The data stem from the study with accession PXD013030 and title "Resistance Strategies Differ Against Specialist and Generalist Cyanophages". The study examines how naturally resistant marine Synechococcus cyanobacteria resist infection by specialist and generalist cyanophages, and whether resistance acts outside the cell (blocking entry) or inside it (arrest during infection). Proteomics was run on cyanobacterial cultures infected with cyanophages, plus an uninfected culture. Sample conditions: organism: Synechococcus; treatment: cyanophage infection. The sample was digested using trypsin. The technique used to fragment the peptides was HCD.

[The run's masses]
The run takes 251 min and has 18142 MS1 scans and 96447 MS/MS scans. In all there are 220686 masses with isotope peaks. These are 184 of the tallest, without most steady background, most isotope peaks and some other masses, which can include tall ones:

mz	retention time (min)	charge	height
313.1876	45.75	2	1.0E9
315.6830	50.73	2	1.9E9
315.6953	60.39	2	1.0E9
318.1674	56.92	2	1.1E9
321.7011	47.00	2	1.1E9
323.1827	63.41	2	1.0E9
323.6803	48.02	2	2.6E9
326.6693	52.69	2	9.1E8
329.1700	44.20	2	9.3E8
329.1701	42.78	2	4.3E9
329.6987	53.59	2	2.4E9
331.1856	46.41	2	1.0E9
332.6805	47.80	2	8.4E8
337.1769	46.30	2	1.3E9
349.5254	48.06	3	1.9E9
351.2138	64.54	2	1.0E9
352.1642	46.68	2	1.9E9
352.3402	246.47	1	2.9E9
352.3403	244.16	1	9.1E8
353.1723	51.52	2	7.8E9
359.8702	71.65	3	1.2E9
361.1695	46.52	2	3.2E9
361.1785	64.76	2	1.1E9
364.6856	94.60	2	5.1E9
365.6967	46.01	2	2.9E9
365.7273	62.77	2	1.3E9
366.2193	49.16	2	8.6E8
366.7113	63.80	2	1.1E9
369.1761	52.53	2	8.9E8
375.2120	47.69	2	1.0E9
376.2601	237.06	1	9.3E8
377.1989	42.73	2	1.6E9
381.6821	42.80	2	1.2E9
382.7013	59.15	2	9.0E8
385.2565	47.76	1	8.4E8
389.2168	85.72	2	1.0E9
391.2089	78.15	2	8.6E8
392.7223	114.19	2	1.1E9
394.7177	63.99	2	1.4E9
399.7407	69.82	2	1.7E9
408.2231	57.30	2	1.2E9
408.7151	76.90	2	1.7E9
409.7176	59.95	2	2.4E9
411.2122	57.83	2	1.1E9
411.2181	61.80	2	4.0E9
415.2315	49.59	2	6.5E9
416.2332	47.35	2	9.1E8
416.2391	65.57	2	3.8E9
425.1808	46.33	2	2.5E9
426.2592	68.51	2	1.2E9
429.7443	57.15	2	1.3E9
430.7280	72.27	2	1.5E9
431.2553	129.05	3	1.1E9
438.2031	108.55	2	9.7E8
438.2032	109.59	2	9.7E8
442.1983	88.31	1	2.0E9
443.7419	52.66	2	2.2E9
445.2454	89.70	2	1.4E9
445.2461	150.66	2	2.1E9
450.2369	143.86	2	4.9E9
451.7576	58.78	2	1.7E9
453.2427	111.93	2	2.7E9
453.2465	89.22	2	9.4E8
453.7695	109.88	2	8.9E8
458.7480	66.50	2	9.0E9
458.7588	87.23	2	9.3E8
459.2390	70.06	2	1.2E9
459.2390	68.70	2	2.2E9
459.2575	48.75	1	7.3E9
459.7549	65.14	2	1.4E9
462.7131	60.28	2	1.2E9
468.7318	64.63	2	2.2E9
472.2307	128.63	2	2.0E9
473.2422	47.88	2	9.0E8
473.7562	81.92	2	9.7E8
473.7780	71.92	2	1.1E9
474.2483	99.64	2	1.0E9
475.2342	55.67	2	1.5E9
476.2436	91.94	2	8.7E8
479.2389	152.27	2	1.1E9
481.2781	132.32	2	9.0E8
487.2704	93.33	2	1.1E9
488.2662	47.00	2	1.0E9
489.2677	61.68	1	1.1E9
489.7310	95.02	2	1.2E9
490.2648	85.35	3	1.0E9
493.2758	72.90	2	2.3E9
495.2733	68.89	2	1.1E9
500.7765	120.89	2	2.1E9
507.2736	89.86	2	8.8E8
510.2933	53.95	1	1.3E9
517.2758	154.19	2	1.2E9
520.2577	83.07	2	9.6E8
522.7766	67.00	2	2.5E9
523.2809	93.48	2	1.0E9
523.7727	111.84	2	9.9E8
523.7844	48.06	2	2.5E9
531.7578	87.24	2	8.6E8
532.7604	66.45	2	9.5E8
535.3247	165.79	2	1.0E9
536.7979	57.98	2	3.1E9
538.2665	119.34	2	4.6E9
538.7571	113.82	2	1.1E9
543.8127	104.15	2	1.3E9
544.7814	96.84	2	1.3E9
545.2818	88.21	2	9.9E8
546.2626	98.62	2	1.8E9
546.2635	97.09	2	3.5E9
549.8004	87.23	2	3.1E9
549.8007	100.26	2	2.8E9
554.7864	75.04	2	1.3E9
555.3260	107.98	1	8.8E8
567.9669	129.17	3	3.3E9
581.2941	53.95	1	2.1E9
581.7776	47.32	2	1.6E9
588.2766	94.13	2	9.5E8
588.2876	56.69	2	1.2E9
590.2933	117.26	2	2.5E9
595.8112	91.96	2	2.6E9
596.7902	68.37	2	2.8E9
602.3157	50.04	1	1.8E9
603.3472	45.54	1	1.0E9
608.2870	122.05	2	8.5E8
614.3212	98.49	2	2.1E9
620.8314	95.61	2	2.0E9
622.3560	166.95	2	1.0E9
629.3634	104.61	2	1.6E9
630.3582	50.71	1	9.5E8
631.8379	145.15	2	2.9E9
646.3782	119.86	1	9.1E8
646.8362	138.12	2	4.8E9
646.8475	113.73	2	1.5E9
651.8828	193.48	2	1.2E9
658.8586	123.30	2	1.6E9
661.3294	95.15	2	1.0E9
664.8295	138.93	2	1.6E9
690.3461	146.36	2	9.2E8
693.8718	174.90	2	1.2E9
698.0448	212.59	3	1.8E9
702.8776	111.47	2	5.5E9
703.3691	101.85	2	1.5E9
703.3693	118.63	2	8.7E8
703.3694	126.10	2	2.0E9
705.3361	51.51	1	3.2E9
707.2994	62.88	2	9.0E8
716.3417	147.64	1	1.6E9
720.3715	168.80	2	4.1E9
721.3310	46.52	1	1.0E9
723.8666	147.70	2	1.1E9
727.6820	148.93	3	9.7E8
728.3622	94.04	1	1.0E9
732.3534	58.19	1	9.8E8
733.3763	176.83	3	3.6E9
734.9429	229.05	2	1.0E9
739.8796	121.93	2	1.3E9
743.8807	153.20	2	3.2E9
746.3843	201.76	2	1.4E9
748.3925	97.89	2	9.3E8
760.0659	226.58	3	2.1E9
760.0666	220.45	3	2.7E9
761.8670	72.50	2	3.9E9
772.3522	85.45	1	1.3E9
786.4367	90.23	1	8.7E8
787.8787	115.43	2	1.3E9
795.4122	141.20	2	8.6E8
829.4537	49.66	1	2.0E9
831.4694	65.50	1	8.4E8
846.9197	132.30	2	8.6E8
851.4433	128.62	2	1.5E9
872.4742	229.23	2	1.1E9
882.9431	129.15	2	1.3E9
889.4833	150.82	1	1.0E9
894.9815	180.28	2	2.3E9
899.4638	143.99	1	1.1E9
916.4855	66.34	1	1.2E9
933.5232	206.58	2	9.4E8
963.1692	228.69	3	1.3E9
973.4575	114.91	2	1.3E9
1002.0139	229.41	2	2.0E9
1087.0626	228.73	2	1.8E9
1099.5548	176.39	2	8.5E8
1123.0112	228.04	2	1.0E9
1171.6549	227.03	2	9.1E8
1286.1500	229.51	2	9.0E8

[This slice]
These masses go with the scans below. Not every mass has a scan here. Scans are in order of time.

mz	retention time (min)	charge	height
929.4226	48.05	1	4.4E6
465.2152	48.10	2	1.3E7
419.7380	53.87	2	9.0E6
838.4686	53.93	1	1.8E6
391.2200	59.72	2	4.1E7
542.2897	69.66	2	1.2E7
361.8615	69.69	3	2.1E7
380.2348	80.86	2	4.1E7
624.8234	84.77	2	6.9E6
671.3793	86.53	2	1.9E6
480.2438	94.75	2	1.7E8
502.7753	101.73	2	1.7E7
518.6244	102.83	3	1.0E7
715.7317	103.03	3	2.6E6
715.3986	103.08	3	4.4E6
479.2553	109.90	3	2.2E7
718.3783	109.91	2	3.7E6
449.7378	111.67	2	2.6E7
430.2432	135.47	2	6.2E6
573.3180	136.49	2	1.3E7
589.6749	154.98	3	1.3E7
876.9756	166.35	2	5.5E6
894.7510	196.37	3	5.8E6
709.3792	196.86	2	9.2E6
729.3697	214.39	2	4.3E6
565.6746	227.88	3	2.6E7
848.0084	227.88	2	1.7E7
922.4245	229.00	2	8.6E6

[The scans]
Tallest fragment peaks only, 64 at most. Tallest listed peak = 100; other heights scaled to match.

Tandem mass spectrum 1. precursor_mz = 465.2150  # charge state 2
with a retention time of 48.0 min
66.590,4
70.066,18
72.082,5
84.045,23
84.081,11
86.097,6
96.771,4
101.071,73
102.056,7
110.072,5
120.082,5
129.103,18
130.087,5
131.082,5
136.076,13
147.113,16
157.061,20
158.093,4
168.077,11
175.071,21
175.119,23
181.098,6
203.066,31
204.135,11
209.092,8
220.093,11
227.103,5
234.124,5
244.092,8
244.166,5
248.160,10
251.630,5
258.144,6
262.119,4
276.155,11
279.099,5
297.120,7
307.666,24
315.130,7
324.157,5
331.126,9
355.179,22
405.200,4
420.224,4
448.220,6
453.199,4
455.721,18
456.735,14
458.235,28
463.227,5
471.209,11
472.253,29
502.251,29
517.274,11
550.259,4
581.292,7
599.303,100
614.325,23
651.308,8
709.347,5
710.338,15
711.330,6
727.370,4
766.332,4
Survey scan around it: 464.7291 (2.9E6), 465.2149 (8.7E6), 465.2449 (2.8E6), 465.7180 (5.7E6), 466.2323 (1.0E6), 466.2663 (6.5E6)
ID: SDQPPEEK, probability 99%
Annotated peaks: y(5) = 599.303, Q immonium = 101.071, b(2) = 203.066, y(4) = 502.251, E-H2O immonium = 84.045, y(6)-H2O^2 = 355.179, a(2) = 175.071, y(1)-H2O = 129.103, P immonium = 70.066, y(1) = 147.113, y(6)-NH3 = 710.338, y(2) = 276.155, K-NH3 immonium = 84.081, b(3) = 331.126, y(5)-H2O = 581.292, E immonium = 102.056, y(2)-H2O = 258.144, internal PPE = 324.157, y(4)^2 = 251.630, y(1)-NH3 = 130.087, y(6)-H2O = 709.347, y(6) = 727.370, y(3) = 405.200, internal PPEE = 453.199

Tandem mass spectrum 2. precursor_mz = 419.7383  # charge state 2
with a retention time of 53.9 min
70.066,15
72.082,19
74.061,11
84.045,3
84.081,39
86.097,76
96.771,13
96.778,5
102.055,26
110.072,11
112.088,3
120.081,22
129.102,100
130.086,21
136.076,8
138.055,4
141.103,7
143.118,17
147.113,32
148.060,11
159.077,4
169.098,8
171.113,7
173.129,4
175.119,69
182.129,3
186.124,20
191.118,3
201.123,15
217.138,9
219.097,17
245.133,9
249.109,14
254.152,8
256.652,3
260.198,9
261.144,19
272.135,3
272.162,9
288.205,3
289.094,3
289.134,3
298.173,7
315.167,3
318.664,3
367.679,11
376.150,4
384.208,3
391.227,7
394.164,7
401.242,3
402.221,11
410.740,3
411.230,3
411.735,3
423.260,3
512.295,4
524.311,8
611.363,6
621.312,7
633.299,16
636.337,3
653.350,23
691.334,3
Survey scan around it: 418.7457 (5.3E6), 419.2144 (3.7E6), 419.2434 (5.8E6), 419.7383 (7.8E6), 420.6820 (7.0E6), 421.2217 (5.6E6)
ID: GKETYLK, probability 99%
Annotated peaks: y(1)-H2O = 129.102, L/I immonium = 86.097, K-NH3 immonium = 84.081, y(1) = 147.113, E immonium = 102.055, y(5) = 653.350, y(1)-NH3 = 130.086, b(2) = 186.124, T immonium = 74.061, y(2) = 260.198, y(4) = 524.311, Y immonium = 136.076, b(2)-NH3 = 169.098, y(6)^2 = 391.227, internal ETY = 394.164, internal ETY-H2O = 376.150, y(5)-NH3^2 = 318.664, E-H2O immonium = 84.045, precursor-NH3^2 = 411.230, y(3) = 423.260, b(3) = 315.167

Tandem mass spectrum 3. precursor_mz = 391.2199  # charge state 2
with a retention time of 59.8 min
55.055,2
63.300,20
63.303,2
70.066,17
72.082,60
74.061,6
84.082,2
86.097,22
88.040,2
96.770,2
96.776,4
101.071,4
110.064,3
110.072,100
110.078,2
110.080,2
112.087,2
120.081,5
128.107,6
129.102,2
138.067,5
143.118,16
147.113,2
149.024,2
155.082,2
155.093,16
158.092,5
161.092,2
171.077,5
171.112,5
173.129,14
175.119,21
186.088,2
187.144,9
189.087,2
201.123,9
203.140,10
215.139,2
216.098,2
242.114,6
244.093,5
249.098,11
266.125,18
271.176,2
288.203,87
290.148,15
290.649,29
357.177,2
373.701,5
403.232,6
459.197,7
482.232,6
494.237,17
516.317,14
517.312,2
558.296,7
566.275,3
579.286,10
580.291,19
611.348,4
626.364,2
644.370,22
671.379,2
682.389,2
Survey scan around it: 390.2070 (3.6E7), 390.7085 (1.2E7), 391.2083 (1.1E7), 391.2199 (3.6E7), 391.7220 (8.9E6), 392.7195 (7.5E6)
ID: HAGLDRI, probability 90%
Annotated peaks: H immonium = 110.072, y(2) = 288.203, L/I immonium = 86.097, y(6) = 644.370, b(3) = 266.125, b(5) = 494.237, internal GL-CO = 143.118, y(4) = 516.317, y(3) = 403.232, internal GL = 171.112, D immonium = 88.040, internal AGLD = 357.177, R-NH3 immonium = 112.087, y(6)-H2O = 626.364, y(2)-NH3 = 271.176

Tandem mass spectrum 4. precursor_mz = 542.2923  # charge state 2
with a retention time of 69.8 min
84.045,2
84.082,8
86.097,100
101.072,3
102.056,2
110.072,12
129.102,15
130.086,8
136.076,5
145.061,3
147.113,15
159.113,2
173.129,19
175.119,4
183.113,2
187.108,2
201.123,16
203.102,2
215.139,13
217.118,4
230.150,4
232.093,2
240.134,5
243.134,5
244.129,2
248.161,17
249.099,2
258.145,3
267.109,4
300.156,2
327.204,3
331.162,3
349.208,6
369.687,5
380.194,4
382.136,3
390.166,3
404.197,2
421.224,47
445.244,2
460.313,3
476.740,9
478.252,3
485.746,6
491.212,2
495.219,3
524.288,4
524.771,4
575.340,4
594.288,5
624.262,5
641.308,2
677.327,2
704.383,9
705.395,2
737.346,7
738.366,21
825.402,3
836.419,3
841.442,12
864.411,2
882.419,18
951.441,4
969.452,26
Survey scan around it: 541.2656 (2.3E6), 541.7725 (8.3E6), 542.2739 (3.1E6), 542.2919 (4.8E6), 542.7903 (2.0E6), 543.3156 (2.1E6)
ID: LEHEDLVTK, probability 90%
Annotated peaks: L/I immonium = 86.097, y(7)^2 = 421.224, internal VT-CO = 173.129, y(2) = 248.161, internal VT = 201.123, y(1)-H2O = 129.102, y(1) = 147.113, a(2) = 215.139, H immonium = 110.072, y(7) = 841.442, y(8)-H2O^2 = 476.740, y(6) = 704.383, K-NH3 immonium = 84.082, y(1)-NH3 = 130.086, b(6) = 737.346, y(8)^2 = 485.746, b(5) = 624.262, b(2) = 243.134, b(3) = 380.194, internal EH = 267.109, y(5) = 575.340, y(2)-H2O = 230.150, b(7) = 836.419, y(4) = 460.313, internal HEDL = 495.219, internal HED = 382.136, E-H2O immonium = 84.045, E immonium = 102.056, internal VT-H2O = 183.113, internal EH-H2O = 249.099

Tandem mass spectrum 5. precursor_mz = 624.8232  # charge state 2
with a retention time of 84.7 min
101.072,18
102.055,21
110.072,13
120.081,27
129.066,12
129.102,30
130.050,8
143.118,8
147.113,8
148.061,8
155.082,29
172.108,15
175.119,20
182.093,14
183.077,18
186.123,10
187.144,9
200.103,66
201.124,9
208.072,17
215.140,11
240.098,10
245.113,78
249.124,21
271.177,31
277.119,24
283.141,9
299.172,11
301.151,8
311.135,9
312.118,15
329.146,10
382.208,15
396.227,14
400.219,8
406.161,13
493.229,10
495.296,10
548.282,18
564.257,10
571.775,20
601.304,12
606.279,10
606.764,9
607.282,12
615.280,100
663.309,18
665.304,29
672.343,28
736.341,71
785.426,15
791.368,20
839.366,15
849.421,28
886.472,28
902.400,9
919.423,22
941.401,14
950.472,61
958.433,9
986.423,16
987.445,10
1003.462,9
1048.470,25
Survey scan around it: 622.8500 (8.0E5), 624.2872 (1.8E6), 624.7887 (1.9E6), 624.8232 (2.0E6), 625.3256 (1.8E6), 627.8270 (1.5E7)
ID: AGAVTIATNM(+15.99)AGR, probability 99%
Annotated peaks: y(7) = 736.341, b(3) = 200.103, y(9) = 950.472, a(4) = 271.177, y(6) = 665.304, y(7)-CH4SO = 672.343, y(9)-CH4SO = 886.472, y(8) = 849.421, y(1) = 175.119, a(2) = 101.072, y(8)-CH4SO = 785.426, b(5)-H2O = 382.208, a(3) = 172.108, b(3)-H2O = 182.093, b(2) = 129.066, y(6)-CH4SO = 601.304, b(4) = 299.172, y(5) = 564.257, b(6)-H2O = 495.296, b(5) = 400.219

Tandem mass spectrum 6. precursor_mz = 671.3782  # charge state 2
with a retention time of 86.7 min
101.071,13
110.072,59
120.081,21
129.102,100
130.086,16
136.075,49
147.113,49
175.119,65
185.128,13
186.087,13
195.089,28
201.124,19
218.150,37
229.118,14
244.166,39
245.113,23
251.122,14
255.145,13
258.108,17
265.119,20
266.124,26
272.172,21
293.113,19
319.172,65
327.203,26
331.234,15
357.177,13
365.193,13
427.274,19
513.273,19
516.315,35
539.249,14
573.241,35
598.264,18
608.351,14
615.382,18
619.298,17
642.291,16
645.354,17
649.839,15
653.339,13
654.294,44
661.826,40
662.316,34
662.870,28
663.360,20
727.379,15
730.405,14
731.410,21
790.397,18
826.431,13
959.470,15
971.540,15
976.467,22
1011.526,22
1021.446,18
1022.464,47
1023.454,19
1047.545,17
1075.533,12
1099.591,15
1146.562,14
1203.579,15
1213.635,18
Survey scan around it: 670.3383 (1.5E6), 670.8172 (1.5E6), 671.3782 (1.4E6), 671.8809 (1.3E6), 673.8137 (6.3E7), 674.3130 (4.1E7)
ID: KNQDQLVGQIAK, probability 99%
Annotated peaks: y(1)-H2O = 129.102, y(1) = 147.113, y(2) = 218.150, y(5) = 516.315, precursor-NH3^2 = 662.870, b(9) = 1011.526, y(2)-NH3 = 201.124, y(11) = 1213.635, y(6) = 615.382, y(1)-NH3 = 130.086, b(6) = 727.379, y(10) = 1099.591, y(9) = 971.540, y(3) = 331.234, Q immonium = 101.071, internal DQL = 357.177, b(7) = 826.431

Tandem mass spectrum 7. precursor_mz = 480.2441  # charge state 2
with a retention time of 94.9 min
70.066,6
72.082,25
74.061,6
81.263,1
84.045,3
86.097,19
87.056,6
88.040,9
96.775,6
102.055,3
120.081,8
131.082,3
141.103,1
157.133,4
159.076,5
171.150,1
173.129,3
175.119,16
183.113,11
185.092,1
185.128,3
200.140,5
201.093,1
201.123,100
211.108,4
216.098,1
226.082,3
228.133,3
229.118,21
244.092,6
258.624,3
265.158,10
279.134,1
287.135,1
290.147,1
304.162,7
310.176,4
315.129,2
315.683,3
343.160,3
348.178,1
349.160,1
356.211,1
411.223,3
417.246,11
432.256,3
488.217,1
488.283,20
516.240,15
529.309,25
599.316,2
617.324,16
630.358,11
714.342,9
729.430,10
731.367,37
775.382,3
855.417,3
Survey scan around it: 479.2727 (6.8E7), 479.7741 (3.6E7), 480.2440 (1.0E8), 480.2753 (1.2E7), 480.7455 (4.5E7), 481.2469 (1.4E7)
ID: DLNEAIER, probability 95%
Annotated peaks: a(2) = 201.123, y(6) = 731.367, b(2) = 229.118, y(4) = 488.283, L/I immonium = 86.097, y(1) = 175.119, y(5) = 617.324, y(3) = 417.246, y(6)-NH3 = 714.342, a(1) = 88.040, y(2) = 304.162, internal NE = 244.092, N immonium = 87.056, internal LN-CO = 200.140, b(2)-H2O = 211.108, internal AI-CO = 157.133, internal LN = 228.133, internal AI = 185.128, internal NE-H2O = 226.082, b(3) = 343.160, E immonium = 102.055, E-H2O immonium = 84.045, internal NEA = 315.129, y(5)-H2O = 599.316, y(2)-NH3 = 287.135, internal NE-CO = 216.098

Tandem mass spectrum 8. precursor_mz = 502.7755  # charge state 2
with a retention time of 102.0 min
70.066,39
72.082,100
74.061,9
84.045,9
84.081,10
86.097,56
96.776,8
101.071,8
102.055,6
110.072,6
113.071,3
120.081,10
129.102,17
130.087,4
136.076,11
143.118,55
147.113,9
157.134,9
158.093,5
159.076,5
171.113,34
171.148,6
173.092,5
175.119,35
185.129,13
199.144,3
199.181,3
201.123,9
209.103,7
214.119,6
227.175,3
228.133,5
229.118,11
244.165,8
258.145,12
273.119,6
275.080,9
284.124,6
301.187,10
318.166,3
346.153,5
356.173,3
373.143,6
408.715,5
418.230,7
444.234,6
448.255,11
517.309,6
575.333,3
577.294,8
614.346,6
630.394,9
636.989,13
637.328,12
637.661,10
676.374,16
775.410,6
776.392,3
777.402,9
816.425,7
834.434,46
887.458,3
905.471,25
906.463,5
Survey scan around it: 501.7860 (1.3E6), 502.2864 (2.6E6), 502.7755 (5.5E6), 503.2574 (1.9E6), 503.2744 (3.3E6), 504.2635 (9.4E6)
ID: VAGTVEFGPK, probability 99%
Annotated peaks: V immonium = 72.082, a(2) = 143.118, y(8) = 834.434, P immonium = 70.066, b(2) = 171.113, y(9) = 905.471, y(1)-H2O = 129.102, y(6) = 676.374, internal GTV = 258.145, y(4) = 448.255, internal VE = 229.118, K-NH3 immonium = 84.081, F immonium = 120.081, y(3) = 301.187, y(1) = 147.113, T immonium = 74.061, internal TV = 201.123, y(7) = 777.402, E-H2O immonium = 84.045, y(5) = 577.294, y(2) = 244.165, y(8)-H2O = 816.425, y(9)-H2O^2 = 444.234, E immonium = 102.055, b(3) = 228.133, internal GT = 159.076, y(8)-H2O^2 = 408.715, y(1)-NH3 = 130.087, y(9)-H2O = 887.458

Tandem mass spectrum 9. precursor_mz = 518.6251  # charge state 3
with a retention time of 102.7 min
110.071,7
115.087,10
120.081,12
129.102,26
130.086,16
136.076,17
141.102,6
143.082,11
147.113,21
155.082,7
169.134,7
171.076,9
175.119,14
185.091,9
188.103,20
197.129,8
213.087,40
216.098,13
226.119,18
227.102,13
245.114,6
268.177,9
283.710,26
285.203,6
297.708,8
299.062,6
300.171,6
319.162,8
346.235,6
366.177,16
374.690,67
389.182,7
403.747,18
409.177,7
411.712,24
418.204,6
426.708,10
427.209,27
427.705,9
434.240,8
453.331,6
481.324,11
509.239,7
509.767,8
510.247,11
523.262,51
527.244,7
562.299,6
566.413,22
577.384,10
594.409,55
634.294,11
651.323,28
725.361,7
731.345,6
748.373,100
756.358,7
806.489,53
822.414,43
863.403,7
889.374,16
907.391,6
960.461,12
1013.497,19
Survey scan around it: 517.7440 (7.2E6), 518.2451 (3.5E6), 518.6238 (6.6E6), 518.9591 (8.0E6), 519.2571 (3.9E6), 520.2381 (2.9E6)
ID: KRPVLPDPQFNSR, probability 99%
Annotated peaks: y(6) = 748.373, y(6)^2 = 374.690, b(5) = 594.409, b(7) = 806.489, y(4) = 523.262, internal PD = 213.087, y(5) = 651.323, a(5) = 566.413, b(7)^2 = 403.747, internal PQ = 226.119, y(6)-NH3^2 = 366.177, y(1) = 175.119, F immonium = 120.081, y(8) = 960.461, b(4) = 481.324, y(5)-NH3 = 634.294, b(5)-NH3 = 577.384, internal PD-CO = 185.091, b(2)-NH3 = 268.177, internal PV = 197.129, b(5)^2 = 297.708, y(7) = 863.403, internal PV-CO = 169.134, b(6)^2 = 346.235, y(6)-NH3 = 731.345, a(4) = 453.331, b(2) = 285.203

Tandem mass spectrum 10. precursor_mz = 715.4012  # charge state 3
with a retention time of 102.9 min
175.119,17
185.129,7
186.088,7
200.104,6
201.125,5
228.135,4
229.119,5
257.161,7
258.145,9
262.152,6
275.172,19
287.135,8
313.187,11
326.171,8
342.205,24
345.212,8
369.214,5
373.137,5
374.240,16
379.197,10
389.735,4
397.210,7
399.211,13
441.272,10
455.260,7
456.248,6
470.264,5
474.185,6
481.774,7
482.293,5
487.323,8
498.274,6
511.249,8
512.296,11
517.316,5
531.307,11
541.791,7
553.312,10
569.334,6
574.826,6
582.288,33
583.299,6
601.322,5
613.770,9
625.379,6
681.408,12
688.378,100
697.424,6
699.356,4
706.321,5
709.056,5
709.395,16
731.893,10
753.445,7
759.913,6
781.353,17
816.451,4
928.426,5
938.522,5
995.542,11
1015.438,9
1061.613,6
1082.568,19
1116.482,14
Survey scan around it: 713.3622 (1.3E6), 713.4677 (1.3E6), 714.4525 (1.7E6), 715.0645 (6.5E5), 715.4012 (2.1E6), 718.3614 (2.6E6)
ID: KLRPGEPPSVSGGQQLLHSR with an M+1 precursor, probability 99%
Annotated peaks: y(10) = 1082.568, y(1) = 175.119, precursor-NH3^3 = 709.395, y(3) = 399.211, b(6) = 681.408, b(10)^2 = 531.307, y(9) = 995.542, y(4) = 512.296, y(14)^2 = 731.893, y(6) = 753.445, y(10)^2 = 541.791, b(9)^2 = 481.774, y(2) = 262.152, y(5) = 625.379, b(15)^2 = 759.913, y(9)^2 = 498.274, b(10) = 1061.613, b(11)^2 = 574.826, y(8) = 938.522, precursor-H2O^3 = 709.056, b(16)^2 = 816.451, b(7)^2 = 389.735

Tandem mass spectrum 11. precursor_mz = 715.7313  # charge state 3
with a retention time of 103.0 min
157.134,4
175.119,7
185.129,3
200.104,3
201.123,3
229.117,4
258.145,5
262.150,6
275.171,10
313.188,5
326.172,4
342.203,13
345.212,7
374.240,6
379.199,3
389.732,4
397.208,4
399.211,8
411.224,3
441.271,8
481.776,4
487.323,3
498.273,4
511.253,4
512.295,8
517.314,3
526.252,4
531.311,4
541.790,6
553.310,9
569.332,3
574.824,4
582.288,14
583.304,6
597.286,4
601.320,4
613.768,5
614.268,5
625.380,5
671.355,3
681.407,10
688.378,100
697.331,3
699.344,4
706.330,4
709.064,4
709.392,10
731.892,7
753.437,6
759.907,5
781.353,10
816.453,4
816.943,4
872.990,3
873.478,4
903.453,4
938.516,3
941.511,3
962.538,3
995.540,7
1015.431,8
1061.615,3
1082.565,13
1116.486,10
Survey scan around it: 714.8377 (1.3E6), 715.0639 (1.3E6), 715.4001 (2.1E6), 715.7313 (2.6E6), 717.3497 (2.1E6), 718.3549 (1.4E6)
ID: KLRPGEPPSVSGGQQLLHSR with an M+2 precursor, probability 99%
Annotated peaks: y(10) = 1082.565, b(6) = 681.407, precursor-NH3^3 = 709.392, y(4) = 512.295, y(3) = 399.211, y(9) = 995.540, y(1) = 175.119, y(14)^2 = 731.892, y(6) = 753.437, y(10)^2 = 541.790, y(2) = 262.150, b(15)^2 = 759.907, y(5) = 625.380, precursor-H2O^3 = 709.064, b(7)^2 = 389.732, b(16)^2 = 816.453, b(9)^2 = 481.776, y(9)^2 = 498.273, b(10)^2 = 531.311, b(11)^2 = 574.824, b(10) = 1061.615, b(17)^2 = 872.990, b(18)^2 = 941.511, b(9) = 962.538, y(8) = 938.516

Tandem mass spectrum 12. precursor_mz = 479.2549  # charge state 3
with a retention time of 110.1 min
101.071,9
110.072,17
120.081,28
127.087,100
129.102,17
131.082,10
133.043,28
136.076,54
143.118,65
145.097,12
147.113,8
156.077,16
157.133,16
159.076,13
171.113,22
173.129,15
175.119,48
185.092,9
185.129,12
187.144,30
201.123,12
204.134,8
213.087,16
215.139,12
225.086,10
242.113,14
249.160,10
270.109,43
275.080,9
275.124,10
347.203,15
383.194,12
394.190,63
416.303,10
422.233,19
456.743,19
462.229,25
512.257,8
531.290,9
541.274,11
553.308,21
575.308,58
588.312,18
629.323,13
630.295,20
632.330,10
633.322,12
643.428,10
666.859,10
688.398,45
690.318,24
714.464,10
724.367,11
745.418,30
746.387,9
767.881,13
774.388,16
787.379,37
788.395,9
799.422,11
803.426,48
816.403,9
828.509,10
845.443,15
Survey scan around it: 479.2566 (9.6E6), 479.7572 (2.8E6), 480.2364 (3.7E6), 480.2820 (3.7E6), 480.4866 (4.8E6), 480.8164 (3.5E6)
ID: GLC(+57.02)GGYNANIIKR, probability 99%
Annotated peaks: a(2) = 143.118, Y immonium = 136.076, y(1) = 175.119, C(cam) immonium = 133.043, b(2) = 171.113, y(10)^2 = 553.308, y(11)^2 = 633.322, y(7) = 828.509, y(6) = 714.464, y(3) = 416.303, y(5) = 643.428

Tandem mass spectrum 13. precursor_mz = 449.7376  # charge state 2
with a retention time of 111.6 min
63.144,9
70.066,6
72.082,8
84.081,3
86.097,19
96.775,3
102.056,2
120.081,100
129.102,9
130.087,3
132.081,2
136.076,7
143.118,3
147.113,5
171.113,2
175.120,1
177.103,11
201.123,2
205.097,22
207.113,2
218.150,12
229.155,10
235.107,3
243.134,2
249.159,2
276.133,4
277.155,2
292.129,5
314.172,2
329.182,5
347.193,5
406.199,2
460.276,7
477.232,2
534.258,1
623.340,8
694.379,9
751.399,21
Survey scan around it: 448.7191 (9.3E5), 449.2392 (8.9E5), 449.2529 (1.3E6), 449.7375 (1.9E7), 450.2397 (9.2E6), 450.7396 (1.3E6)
ID: FGAYLEAK, probability 99%
Annotated peaks: F immonium = 120.081, b(2) = 205.097, y(7) = 751.399, L/I immonium = 86.097, y(2) = 218.150, a(2) = 177.103, y(6) = 694.379, y(1)-H2O = 129.102, y(5) = 623.340, y(4) = 460.276, Y immonium = 136.076, y(3)-H2O = 329.182, internal GAY = 292.129, y(1) = 147.113, y(3) = 347.193, b(3) = 276.133, K-NH3 immonium = 84.081, internal AY = 235.107, y(1)-NH3 = 130.087, internal YL-CO = 249.159, internal LE = 243.134, internal AY-CO = 207.113, internal YL = 277.155, internal YLE = 406.199, internal AYLE = 477.232, E immonium = 102.056, y(2)-NH3 = 201.123, internal LEA = 314.172

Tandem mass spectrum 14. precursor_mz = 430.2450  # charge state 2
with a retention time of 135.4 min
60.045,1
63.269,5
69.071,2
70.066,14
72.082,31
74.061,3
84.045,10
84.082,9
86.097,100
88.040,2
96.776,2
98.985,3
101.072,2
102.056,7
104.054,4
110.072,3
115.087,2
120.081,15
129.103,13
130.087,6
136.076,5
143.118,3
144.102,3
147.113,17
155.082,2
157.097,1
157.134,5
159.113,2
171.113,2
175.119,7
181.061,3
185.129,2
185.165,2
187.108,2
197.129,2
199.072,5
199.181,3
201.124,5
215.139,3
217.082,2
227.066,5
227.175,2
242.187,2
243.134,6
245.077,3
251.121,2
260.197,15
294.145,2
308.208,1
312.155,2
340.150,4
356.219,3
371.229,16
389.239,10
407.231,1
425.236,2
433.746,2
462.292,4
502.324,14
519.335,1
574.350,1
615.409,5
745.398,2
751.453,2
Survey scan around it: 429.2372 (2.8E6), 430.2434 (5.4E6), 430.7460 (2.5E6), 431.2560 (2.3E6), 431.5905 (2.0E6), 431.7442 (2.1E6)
ID: EDLLEIK, probability 99%
Annotated peaks: L/I immonium = 86.097, y(1) = 147.113, y(3)-H2O = 371.229, y(2) = 260.197, y(4) = 502.324, y(1)-H2O = 129.103, y(3) = 389.239, E-H2O immonium = 84.045, K-NH3 immonium = 84.082, a(1) = 102.056, y(1)-NH3 = 130.087, internal LE = 243.134, y(5) = 615.409, b(2)-H2O = 227.066, b(3)-H2O = 340.150, b(2) = 245.077, internal LL-CO = 199.181, internal LE-CO = 215.139, internal LLE = 356.219, a(2) = 217.082, internal LL = 227.175, y(2)-H2O = 242.187, D immonium = 88.040, y(5)^2 = 308.208

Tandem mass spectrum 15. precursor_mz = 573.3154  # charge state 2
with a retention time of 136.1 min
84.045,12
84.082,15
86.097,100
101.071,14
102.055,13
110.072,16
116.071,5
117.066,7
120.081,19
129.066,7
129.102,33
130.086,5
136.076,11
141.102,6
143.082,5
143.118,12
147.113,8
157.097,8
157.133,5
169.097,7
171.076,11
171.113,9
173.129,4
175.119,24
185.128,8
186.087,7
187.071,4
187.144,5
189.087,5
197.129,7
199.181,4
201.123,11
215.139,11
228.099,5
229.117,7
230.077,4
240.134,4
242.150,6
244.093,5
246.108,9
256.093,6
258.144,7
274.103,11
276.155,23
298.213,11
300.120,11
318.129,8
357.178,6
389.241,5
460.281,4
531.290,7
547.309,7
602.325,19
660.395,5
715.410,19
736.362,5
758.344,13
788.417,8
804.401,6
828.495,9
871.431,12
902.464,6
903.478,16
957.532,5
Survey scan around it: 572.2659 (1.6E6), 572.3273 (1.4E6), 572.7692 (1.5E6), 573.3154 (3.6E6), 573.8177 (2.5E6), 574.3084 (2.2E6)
ID: TSELLAENLR, probability 99%
Annotated peaks: L/I immonium = 86.097, y(1) = 175.119, y(6) = 715.410, y(5) = 602.325, E immonium = 102.055, E-H2O immonium = 84.045, b(3)-H2O = 300.120, internal LLA = 298.213, b(2)-H2O = 171.076, y(7) = 828.495, b(3) = 318.129, y(4) = 531.290, internal ENL = 357.178, b(2) = 189.087, y(8) = 957.532

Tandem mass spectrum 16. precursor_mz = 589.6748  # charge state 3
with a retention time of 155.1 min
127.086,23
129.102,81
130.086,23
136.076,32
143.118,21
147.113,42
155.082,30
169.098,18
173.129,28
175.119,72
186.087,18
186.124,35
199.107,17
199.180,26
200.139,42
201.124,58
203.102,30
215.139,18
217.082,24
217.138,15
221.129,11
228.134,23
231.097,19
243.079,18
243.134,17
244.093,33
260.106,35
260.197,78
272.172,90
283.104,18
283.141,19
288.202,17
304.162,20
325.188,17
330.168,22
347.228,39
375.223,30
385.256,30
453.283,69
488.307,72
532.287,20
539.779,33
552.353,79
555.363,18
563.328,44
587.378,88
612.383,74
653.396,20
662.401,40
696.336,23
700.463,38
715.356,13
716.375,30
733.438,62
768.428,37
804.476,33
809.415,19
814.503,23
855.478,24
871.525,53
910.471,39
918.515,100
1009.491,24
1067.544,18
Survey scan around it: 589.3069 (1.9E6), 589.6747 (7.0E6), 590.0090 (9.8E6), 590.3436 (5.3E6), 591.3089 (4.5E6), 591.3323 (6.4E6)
ID: none found

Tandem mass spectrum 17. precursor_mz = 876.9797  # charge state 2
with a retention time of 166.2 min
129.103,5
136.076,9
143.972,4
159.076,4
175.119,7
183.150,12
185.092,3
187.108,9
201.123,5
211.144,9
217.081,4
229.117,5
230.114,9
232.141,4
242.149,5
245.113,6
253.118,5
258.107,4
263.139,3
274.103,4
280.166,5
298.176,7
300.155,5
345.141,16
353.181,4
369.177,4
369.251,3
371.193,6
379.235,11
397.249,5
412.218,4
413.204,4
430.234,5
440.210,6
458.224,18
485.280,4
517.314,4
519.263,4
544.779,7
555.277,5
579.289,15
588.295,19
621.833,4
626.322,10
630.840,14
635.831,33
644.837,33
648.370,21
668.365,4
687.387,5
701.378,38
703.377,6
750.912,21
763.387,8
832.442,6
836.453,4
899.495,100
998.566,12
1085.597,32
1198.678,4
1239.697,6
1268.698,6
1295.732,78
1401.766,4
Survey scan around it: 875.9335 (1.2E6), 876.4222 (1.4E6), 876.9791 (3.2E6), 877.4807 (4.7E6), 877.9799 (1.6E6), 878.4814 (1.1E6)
ID: IDTGAPISVPVGEATLGR, probability 50%; alternatively LDTGAPISVPVGEATLGR, probability 50%
I/L variants: identical fragment masses.
Annotated peaks (top candidate): y(9) = 899.495, y(13) = 1295.732, y(11) = 1085.597, y(13)^2 = 648.370, b(5) = 458.224, internal DTGA = 345.141, y(10) = 998.566, internal PI-CO = 183.150, internal SV = 187.108, internal PI = 211.144, internal TGA = 230.114, internal PIS = 298.176, y(1) = 175.119, b(5)-H2O = 440.210, y(7) = 703.377, internal PIS-H2O = 280.166, b(6) = 555.277, b(2) = 229.117, a(2) = 201.123, internal DTG = 274.103, y(12) = 1198.678, b(7) = 668.365, b(9)-H2O = 836.453, y(5) = 517.314, internal DT = 217.081, b(4)-H2O = 369.177, y(2) = 232.141, internal GEA = 258.107, internal TG = 159.076

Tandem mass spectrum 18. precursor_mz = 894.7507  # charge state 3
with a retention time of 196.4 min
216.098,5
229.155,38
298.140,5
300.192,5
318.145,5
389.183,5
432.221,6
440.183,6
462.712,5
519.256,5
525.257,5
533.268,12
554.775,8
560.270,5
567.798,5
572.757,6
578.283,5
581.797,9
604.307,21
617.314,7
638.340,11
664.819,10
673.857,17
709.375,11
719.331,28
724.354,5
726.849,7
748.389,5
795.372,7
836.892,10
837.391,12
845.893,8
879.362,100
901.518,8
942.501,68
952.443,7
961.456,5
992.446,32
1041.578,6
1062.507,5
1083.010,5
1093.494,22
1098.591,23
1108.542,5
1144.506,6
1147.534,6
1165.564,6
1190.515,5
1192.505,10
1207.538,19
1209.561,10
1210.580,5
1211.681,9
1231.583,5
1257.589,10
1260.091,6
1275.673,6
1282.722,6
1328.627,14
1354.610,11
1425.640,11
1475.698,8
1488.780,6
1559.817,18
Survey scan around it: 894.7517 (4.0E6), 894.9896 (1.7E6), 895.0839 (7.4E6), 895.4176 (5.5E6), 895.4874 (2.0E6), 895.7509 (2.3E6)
ID: YGPQ(+0.98)ALNDHFLAFNTIC(+57.02)DATQER, probability 80%; alternatively YGPQALN(+0.98)DHFLAFNTIC(+57.02)DATQER, probability 15%
The site of the modification is ambiguous.
Annotated peaks (top candidate): y(7) = 879.362, y(8) = 992.446, y(6) = 719.331, y(9) = 1093.494, y(5) = 604.307, y(10) = 1207.538, b(12) = 1328.627, y(4) = 533.268, b(15)-NH3^2 = 837.391, y(12) = 1425.640, y(11) = 1354.610, b(12)^2 = 664.819, b(15)-H2O^2 = 836.892, b(11) = 1257.589, b(15)^2 = 845.893, b(13) = 1475.698, b(14)^2 = 795.372, b(10)^2 = 572.757, b(10) = 1144.506, y(22)^2 = 1260.091, y(7)^2 = 440.183, y(3) = 432.221, y(21)^2 = 1231.583, internal NT = 216.098, y(10)-NH3 = 1190.515, y(18)^2 = 1083.010, b(3) = 318.145, internal PQ(+0.98)A = 298.140

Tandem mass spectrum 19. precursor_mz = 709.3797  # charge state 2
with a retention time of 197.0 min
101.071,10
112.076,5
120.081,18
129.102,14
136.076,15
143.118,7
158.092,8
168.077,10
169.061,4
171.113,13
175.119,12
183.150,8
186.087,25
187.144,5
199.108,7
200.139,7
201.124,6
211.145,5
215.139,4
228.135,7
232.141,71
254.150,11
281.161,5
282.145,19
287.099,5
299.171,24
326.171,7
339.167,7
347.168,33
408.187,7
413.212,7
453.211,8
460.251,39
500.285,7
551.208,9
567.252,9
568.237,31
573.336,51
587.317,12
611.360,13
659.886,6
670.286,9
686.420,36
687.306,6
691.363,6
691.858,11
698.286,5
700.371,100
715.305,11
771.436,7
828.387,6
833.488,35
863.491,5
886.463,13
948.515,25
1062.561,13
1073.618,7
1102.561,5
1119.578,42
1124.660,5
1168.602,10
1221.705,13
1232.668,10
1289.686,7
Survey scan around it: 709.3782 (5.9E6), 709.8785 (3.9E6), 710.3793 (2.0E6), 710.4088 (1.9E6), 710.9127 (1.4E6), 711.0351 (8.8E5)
ID: QGLGNDFLLIDGR, probability 50%; alternatively QGLGNDFLLLDGR, probability 50%
I/L variants: identical fragment masses.
Annotated peaks (top candidate): precursor-H2O^2 = 700.371, y(2) = 232.141, y(5) = 573.336, y(10) = 1119.578, y(4) = 460.251, y(6) = 686.420, y(7) = 833.488, y(3) = 347.168, b(6)-NH3 = 568.237, b(2) = 186.087, y(8) = 948.515, b(3) = 299.171, b(3)-NH3 = 282.145, F immonium = 120.081, y(9) = 1062.561, internal GL = 171.113, y(1) = 175.119, b(7)-NH3 = 715.305, a(1) = 101.071, b(11)-H2O = 1168.602, y(11) = 1232.668, b(2)-H2O = 168.077, b(6)-H2O = 567.252, a(2) = 158.092, b(5)-NH3 = 453.211, y(12) = 1289.686, b(4)-NH3 = 339.167, internal GLG = 228.135, internal GL-CO = 143.118, b(8)-NH3 = 828.387, internal GND = 287.099, y(10)-NH3 = 1102.561, b(3)-H2O = 281.161, b(2)-NH3 = 169.061

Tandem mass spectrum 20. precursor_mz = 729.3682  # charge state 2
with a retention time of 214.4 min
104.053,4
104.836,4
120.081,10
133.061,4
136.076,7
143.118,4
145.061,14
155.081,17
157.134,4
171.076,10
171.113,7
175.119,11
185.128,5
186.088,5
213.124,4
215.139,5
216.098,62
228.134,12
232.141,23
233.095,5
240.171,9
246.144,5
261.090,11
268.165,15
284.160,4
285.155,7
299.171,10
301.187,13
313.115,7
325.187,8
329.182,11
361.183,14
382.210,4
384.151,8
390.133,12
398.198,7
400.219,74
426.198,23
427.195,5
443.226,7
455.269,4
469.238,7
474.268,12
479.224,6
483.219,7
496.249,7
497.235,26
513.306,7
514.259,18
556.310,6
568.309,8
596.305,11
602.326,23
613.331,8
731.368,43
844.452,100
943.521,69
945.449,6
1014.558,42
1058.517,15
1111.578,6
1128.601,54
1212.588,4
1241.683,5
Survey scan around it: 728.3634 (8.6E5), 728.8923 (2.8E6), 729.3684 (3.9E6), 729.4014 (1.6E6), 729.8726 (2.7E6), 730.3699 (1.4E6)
ID: MEELTGGLNLPGLGG, probability 90%
Annotated peaks: y(5) = 400.219, b(10) = 1058.517, b(3) = 390.133, y(3)-H2O = 228.134, b(2) = 261.090, y(4)-H2O = 285.155, y(6) = 513.306, y(3) = 246.144, a(2) = 233.095, y(2) = 133.061, M immonium = 104.053, b(12) = 1212.588

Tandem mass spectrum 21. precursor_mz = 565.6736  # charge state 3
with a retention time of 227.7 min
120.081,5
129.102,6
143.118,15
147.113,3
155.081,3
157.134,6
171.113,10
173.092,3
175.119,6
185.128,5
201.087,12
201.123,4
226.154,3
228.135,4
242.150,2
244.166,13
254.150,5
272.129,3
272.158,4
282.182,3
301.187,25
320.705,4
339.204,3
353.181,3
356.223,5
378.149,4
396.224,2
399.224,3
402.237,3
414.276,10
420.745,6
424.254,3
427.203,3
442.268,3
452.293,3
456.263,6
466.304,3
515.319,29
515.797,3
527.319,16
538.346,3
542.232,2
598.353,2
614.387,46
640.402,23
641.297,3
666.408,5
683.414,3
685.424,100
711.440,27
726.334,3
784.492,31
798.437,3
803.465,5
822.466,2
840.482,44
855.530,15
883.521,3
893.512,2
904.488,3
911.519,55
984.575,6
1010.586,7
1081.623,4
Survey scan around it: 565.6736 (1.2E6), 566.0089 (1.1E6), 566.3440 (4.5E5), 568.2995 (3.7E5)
ID: KGIDILAEAVAVTLGPK, probability 99%
Annotated peaks: y(7) = 685.424, b(9) = 911.519, y(6) = 614.387, b(8) = 840.482, y(8) = 784.492, y(5) = 515.319, b(7) = 711.440, y(3) = 301.187, b(6) = 640.402, b(5) = 527.319, y(9) = 855.530, internal GI-CO = 143.118, y(2) = 244.166, internal AE = 201.087, internal GI = 171.113, b(10) = 1010.586, y(1)-H2O = 129.102, y(10) = 984.575, b(9)^2 = 456.263, internal LA-CO = 157.134, b(8)^2 = 420.745, b(7)^2 = 356.223, internal LA = 185.128, internal AVT-H2O = 254.150, b(11) = 1081.623, internal AVT = 272.158, internal VT = 201.123, b(6)^2 = 320.705, internal AE-CO = 173.092, internal GIDI = 399.224, y(2)-H2O = 226.154, internal GP = 155.081, a(9) = 883.521, y(1) = 147.113, b(3)-NH3 = 282.182, internal AVA = 242.150, b(4)-H2O = 396.224, b(9)-H2O = 893.512, b(8)-H2O = 822.466

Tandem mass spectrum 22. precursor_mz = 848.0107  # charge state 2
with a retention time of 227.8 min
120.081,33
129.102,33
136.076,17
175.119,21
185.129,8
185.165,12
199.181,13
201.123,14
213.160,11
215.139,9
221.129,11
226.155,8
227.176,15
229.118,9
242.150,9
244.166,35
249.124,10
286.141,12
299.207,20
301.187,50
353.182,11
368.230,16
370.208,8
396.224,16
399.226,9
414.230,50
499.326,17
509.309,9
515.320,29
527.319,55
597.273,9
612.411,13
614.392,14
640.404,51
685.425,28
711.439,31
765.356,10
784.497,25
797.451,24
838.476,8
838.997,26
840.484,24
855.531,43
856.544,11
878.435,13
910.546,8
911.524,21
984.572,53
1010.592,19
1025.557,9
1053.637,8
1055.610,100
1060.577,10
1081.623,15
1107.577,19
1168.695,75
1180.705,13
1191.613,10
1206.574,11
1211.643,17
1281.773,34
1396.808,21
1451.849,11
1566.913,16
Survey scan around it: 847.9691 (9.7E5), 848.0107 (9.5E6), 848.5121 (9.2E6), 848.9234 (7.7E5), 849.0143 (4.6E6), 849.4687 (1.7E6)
The same neutral mass as scan 21, at another charge and at about the same time. Recurring here: scan 21's y(2), y(3), y(5), y(6), y(7), y(8), y(9) and y(10).
ID: KGIDILAEAVAVTLGPK, probability 99%
Annotated peaks: y(11) = 1055.610, y(12) = 1168.695, b(5) = 527.319, y(10) = 984.572, b(6) = 640.404, y(3) = 301.187, y(9) = 855.531, y(2) = 244.166, y(13) = 1281.773, y(1)-H2O = 129.102, b(7) = 711.439, y(5) = 515.320, y(7) = 685.425, precursor-H2O^2 = 838.997, y(8) = 784.497, b(8) = 840.484, b(9) = 911.524, y(14) = 1396.808, b(3) = 299.207, b(10) = 1010.592, a(5) = 499.326, b(4)-H2O = 396.224, y(16) = 1566.913, b(11) = 1081.623, internal IL = 227.176, internal VT = 201.123, y(6) = 614.392, internal IL-CO = 199.181, a(6) = 612.411, b(12) = 1180.705, internal GID = 286.141, b(15) = 1451.849, internal ID = 229.118, internal AVA = 242.150, b(5)-H2O = 509.309, internal GIDI = 399.226, internal TL = 215.139, a(11) = 1053.637, internal LA = 185.129, y(2)-H2O = 226.155

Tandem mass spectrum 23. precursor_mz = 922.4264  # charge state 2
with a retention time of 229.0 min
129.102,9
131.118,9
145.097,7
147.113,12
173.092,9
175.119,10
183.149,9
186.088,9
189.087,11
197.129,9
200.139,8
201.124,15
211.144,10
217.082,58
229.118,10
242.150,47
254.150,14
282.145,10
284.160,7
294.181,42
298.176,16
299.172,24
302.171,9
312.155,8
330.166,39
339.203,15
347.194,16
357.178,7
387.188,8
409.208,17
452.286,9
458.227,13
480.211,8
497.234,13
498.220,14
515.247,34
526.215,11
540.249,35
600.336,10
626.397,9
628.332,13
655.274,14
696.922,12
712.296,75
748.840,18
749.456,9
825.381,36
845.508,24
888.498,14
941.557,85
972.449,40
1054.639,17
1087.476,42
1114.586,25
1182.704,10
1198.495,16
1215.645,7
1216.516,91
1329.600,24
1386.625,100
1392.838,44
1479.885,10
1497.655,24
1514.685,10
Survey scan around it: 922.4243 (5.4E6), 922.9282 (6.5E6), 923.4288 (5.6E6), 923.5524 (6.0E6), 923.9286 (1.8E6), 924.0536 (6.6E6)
ID: TDIQGIEDFLGDMDFK, probability 85%; alternatively TDIQGLEDFLGDMDFK, probability 10%
I/L variants: identical fragment masses.
Annotated peaks (top candidate): y(12) = 1386.625, y(10) = 1216.516, y(6) = 712.296, b(2) = 217.082, internal IQ = 242.150, y(9) = 1087.476, y(2) = 294.181, y(8) = 972.449, b(3) = 330.166, y(7) = 825.381, y(4) = 540.249, b(5) = 515.247, y(13)-NH3 = 1497.655, y(11) = 1329.600, internal IQG = 299.172, y(13)-H2O^2 = 748.840, y(3) = 409.208, internal DI-CO = 201.124, y(5) = 655.274, b(5)-NH3 = 498.220, b(4) = 458.227, b(5)-H2O = 497.234, b(6) = 628.332, y(1) = 147.113, a(2) = 189.087, y(13) = 1514.685, internal DI = 229.118, a(6) = 600.336, a(3) = 302.171, y(1)-H2O = 129.102, internal QG = 186.088, b(3)-H2O = 312.155, internal DIQ = 357.178

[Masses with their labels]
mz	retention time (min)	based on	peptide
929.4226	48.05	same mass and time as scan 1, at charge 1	SDQPPEEK
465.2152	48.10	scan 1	SDQPPEEK
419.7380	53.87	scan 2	GKETYLK
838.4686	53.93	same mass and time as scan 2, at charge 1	GKETYLK
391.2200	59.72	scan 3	HAGLDRI
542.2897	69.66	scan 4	LEHEDLVTK
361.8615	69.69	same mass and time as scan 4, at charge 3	LEHEDLVTK
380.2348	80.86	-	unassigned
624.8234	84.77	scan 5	AGAVTIATNM(+15.99)AGR
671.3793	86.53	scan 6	KNQDQLVGQIAK
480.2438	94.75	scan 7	DLNEAIER
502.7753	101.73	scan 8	VAGTVEFGPK
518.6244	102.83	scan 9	KRPVLPDPQFNSR
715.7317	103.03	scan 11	KLRPGEPPSVSGGQQLLHSR with an M+2 precursor
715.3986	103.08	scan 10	KLRPGEPPSVSGGQQLLHSR with an M+1 precursor
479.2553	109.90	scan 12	GLC(+57.02)GGYNANIIKR
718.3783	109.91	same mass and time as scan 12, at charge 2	GLC(+57.02)GGYNANIIKR
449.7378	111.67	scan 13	FGAYLEAK
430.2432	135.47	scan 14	EDLLEIK
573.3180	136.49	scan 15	TSELLAENLR
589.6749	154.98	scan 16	unassigned
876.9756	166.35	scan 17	IDTGAPISVPVGEATLGR (I or L uncertain)
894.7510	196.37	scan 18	YGPQ(+0.98)ALNDHFLAFNTIC(+57.02)DATQER (site uncertain)
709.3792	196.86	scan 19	QGLGNDFLLIDGR (I or L uncertain)
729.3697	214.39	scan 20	MEELTGGLNLPGLGG
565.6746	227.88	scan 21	KGIDILAEAVAVTLGPK
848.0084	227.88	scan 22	KGIDILAEAVAVTLGPK
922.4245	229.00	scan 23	TDIQGIEDFLGDMDFK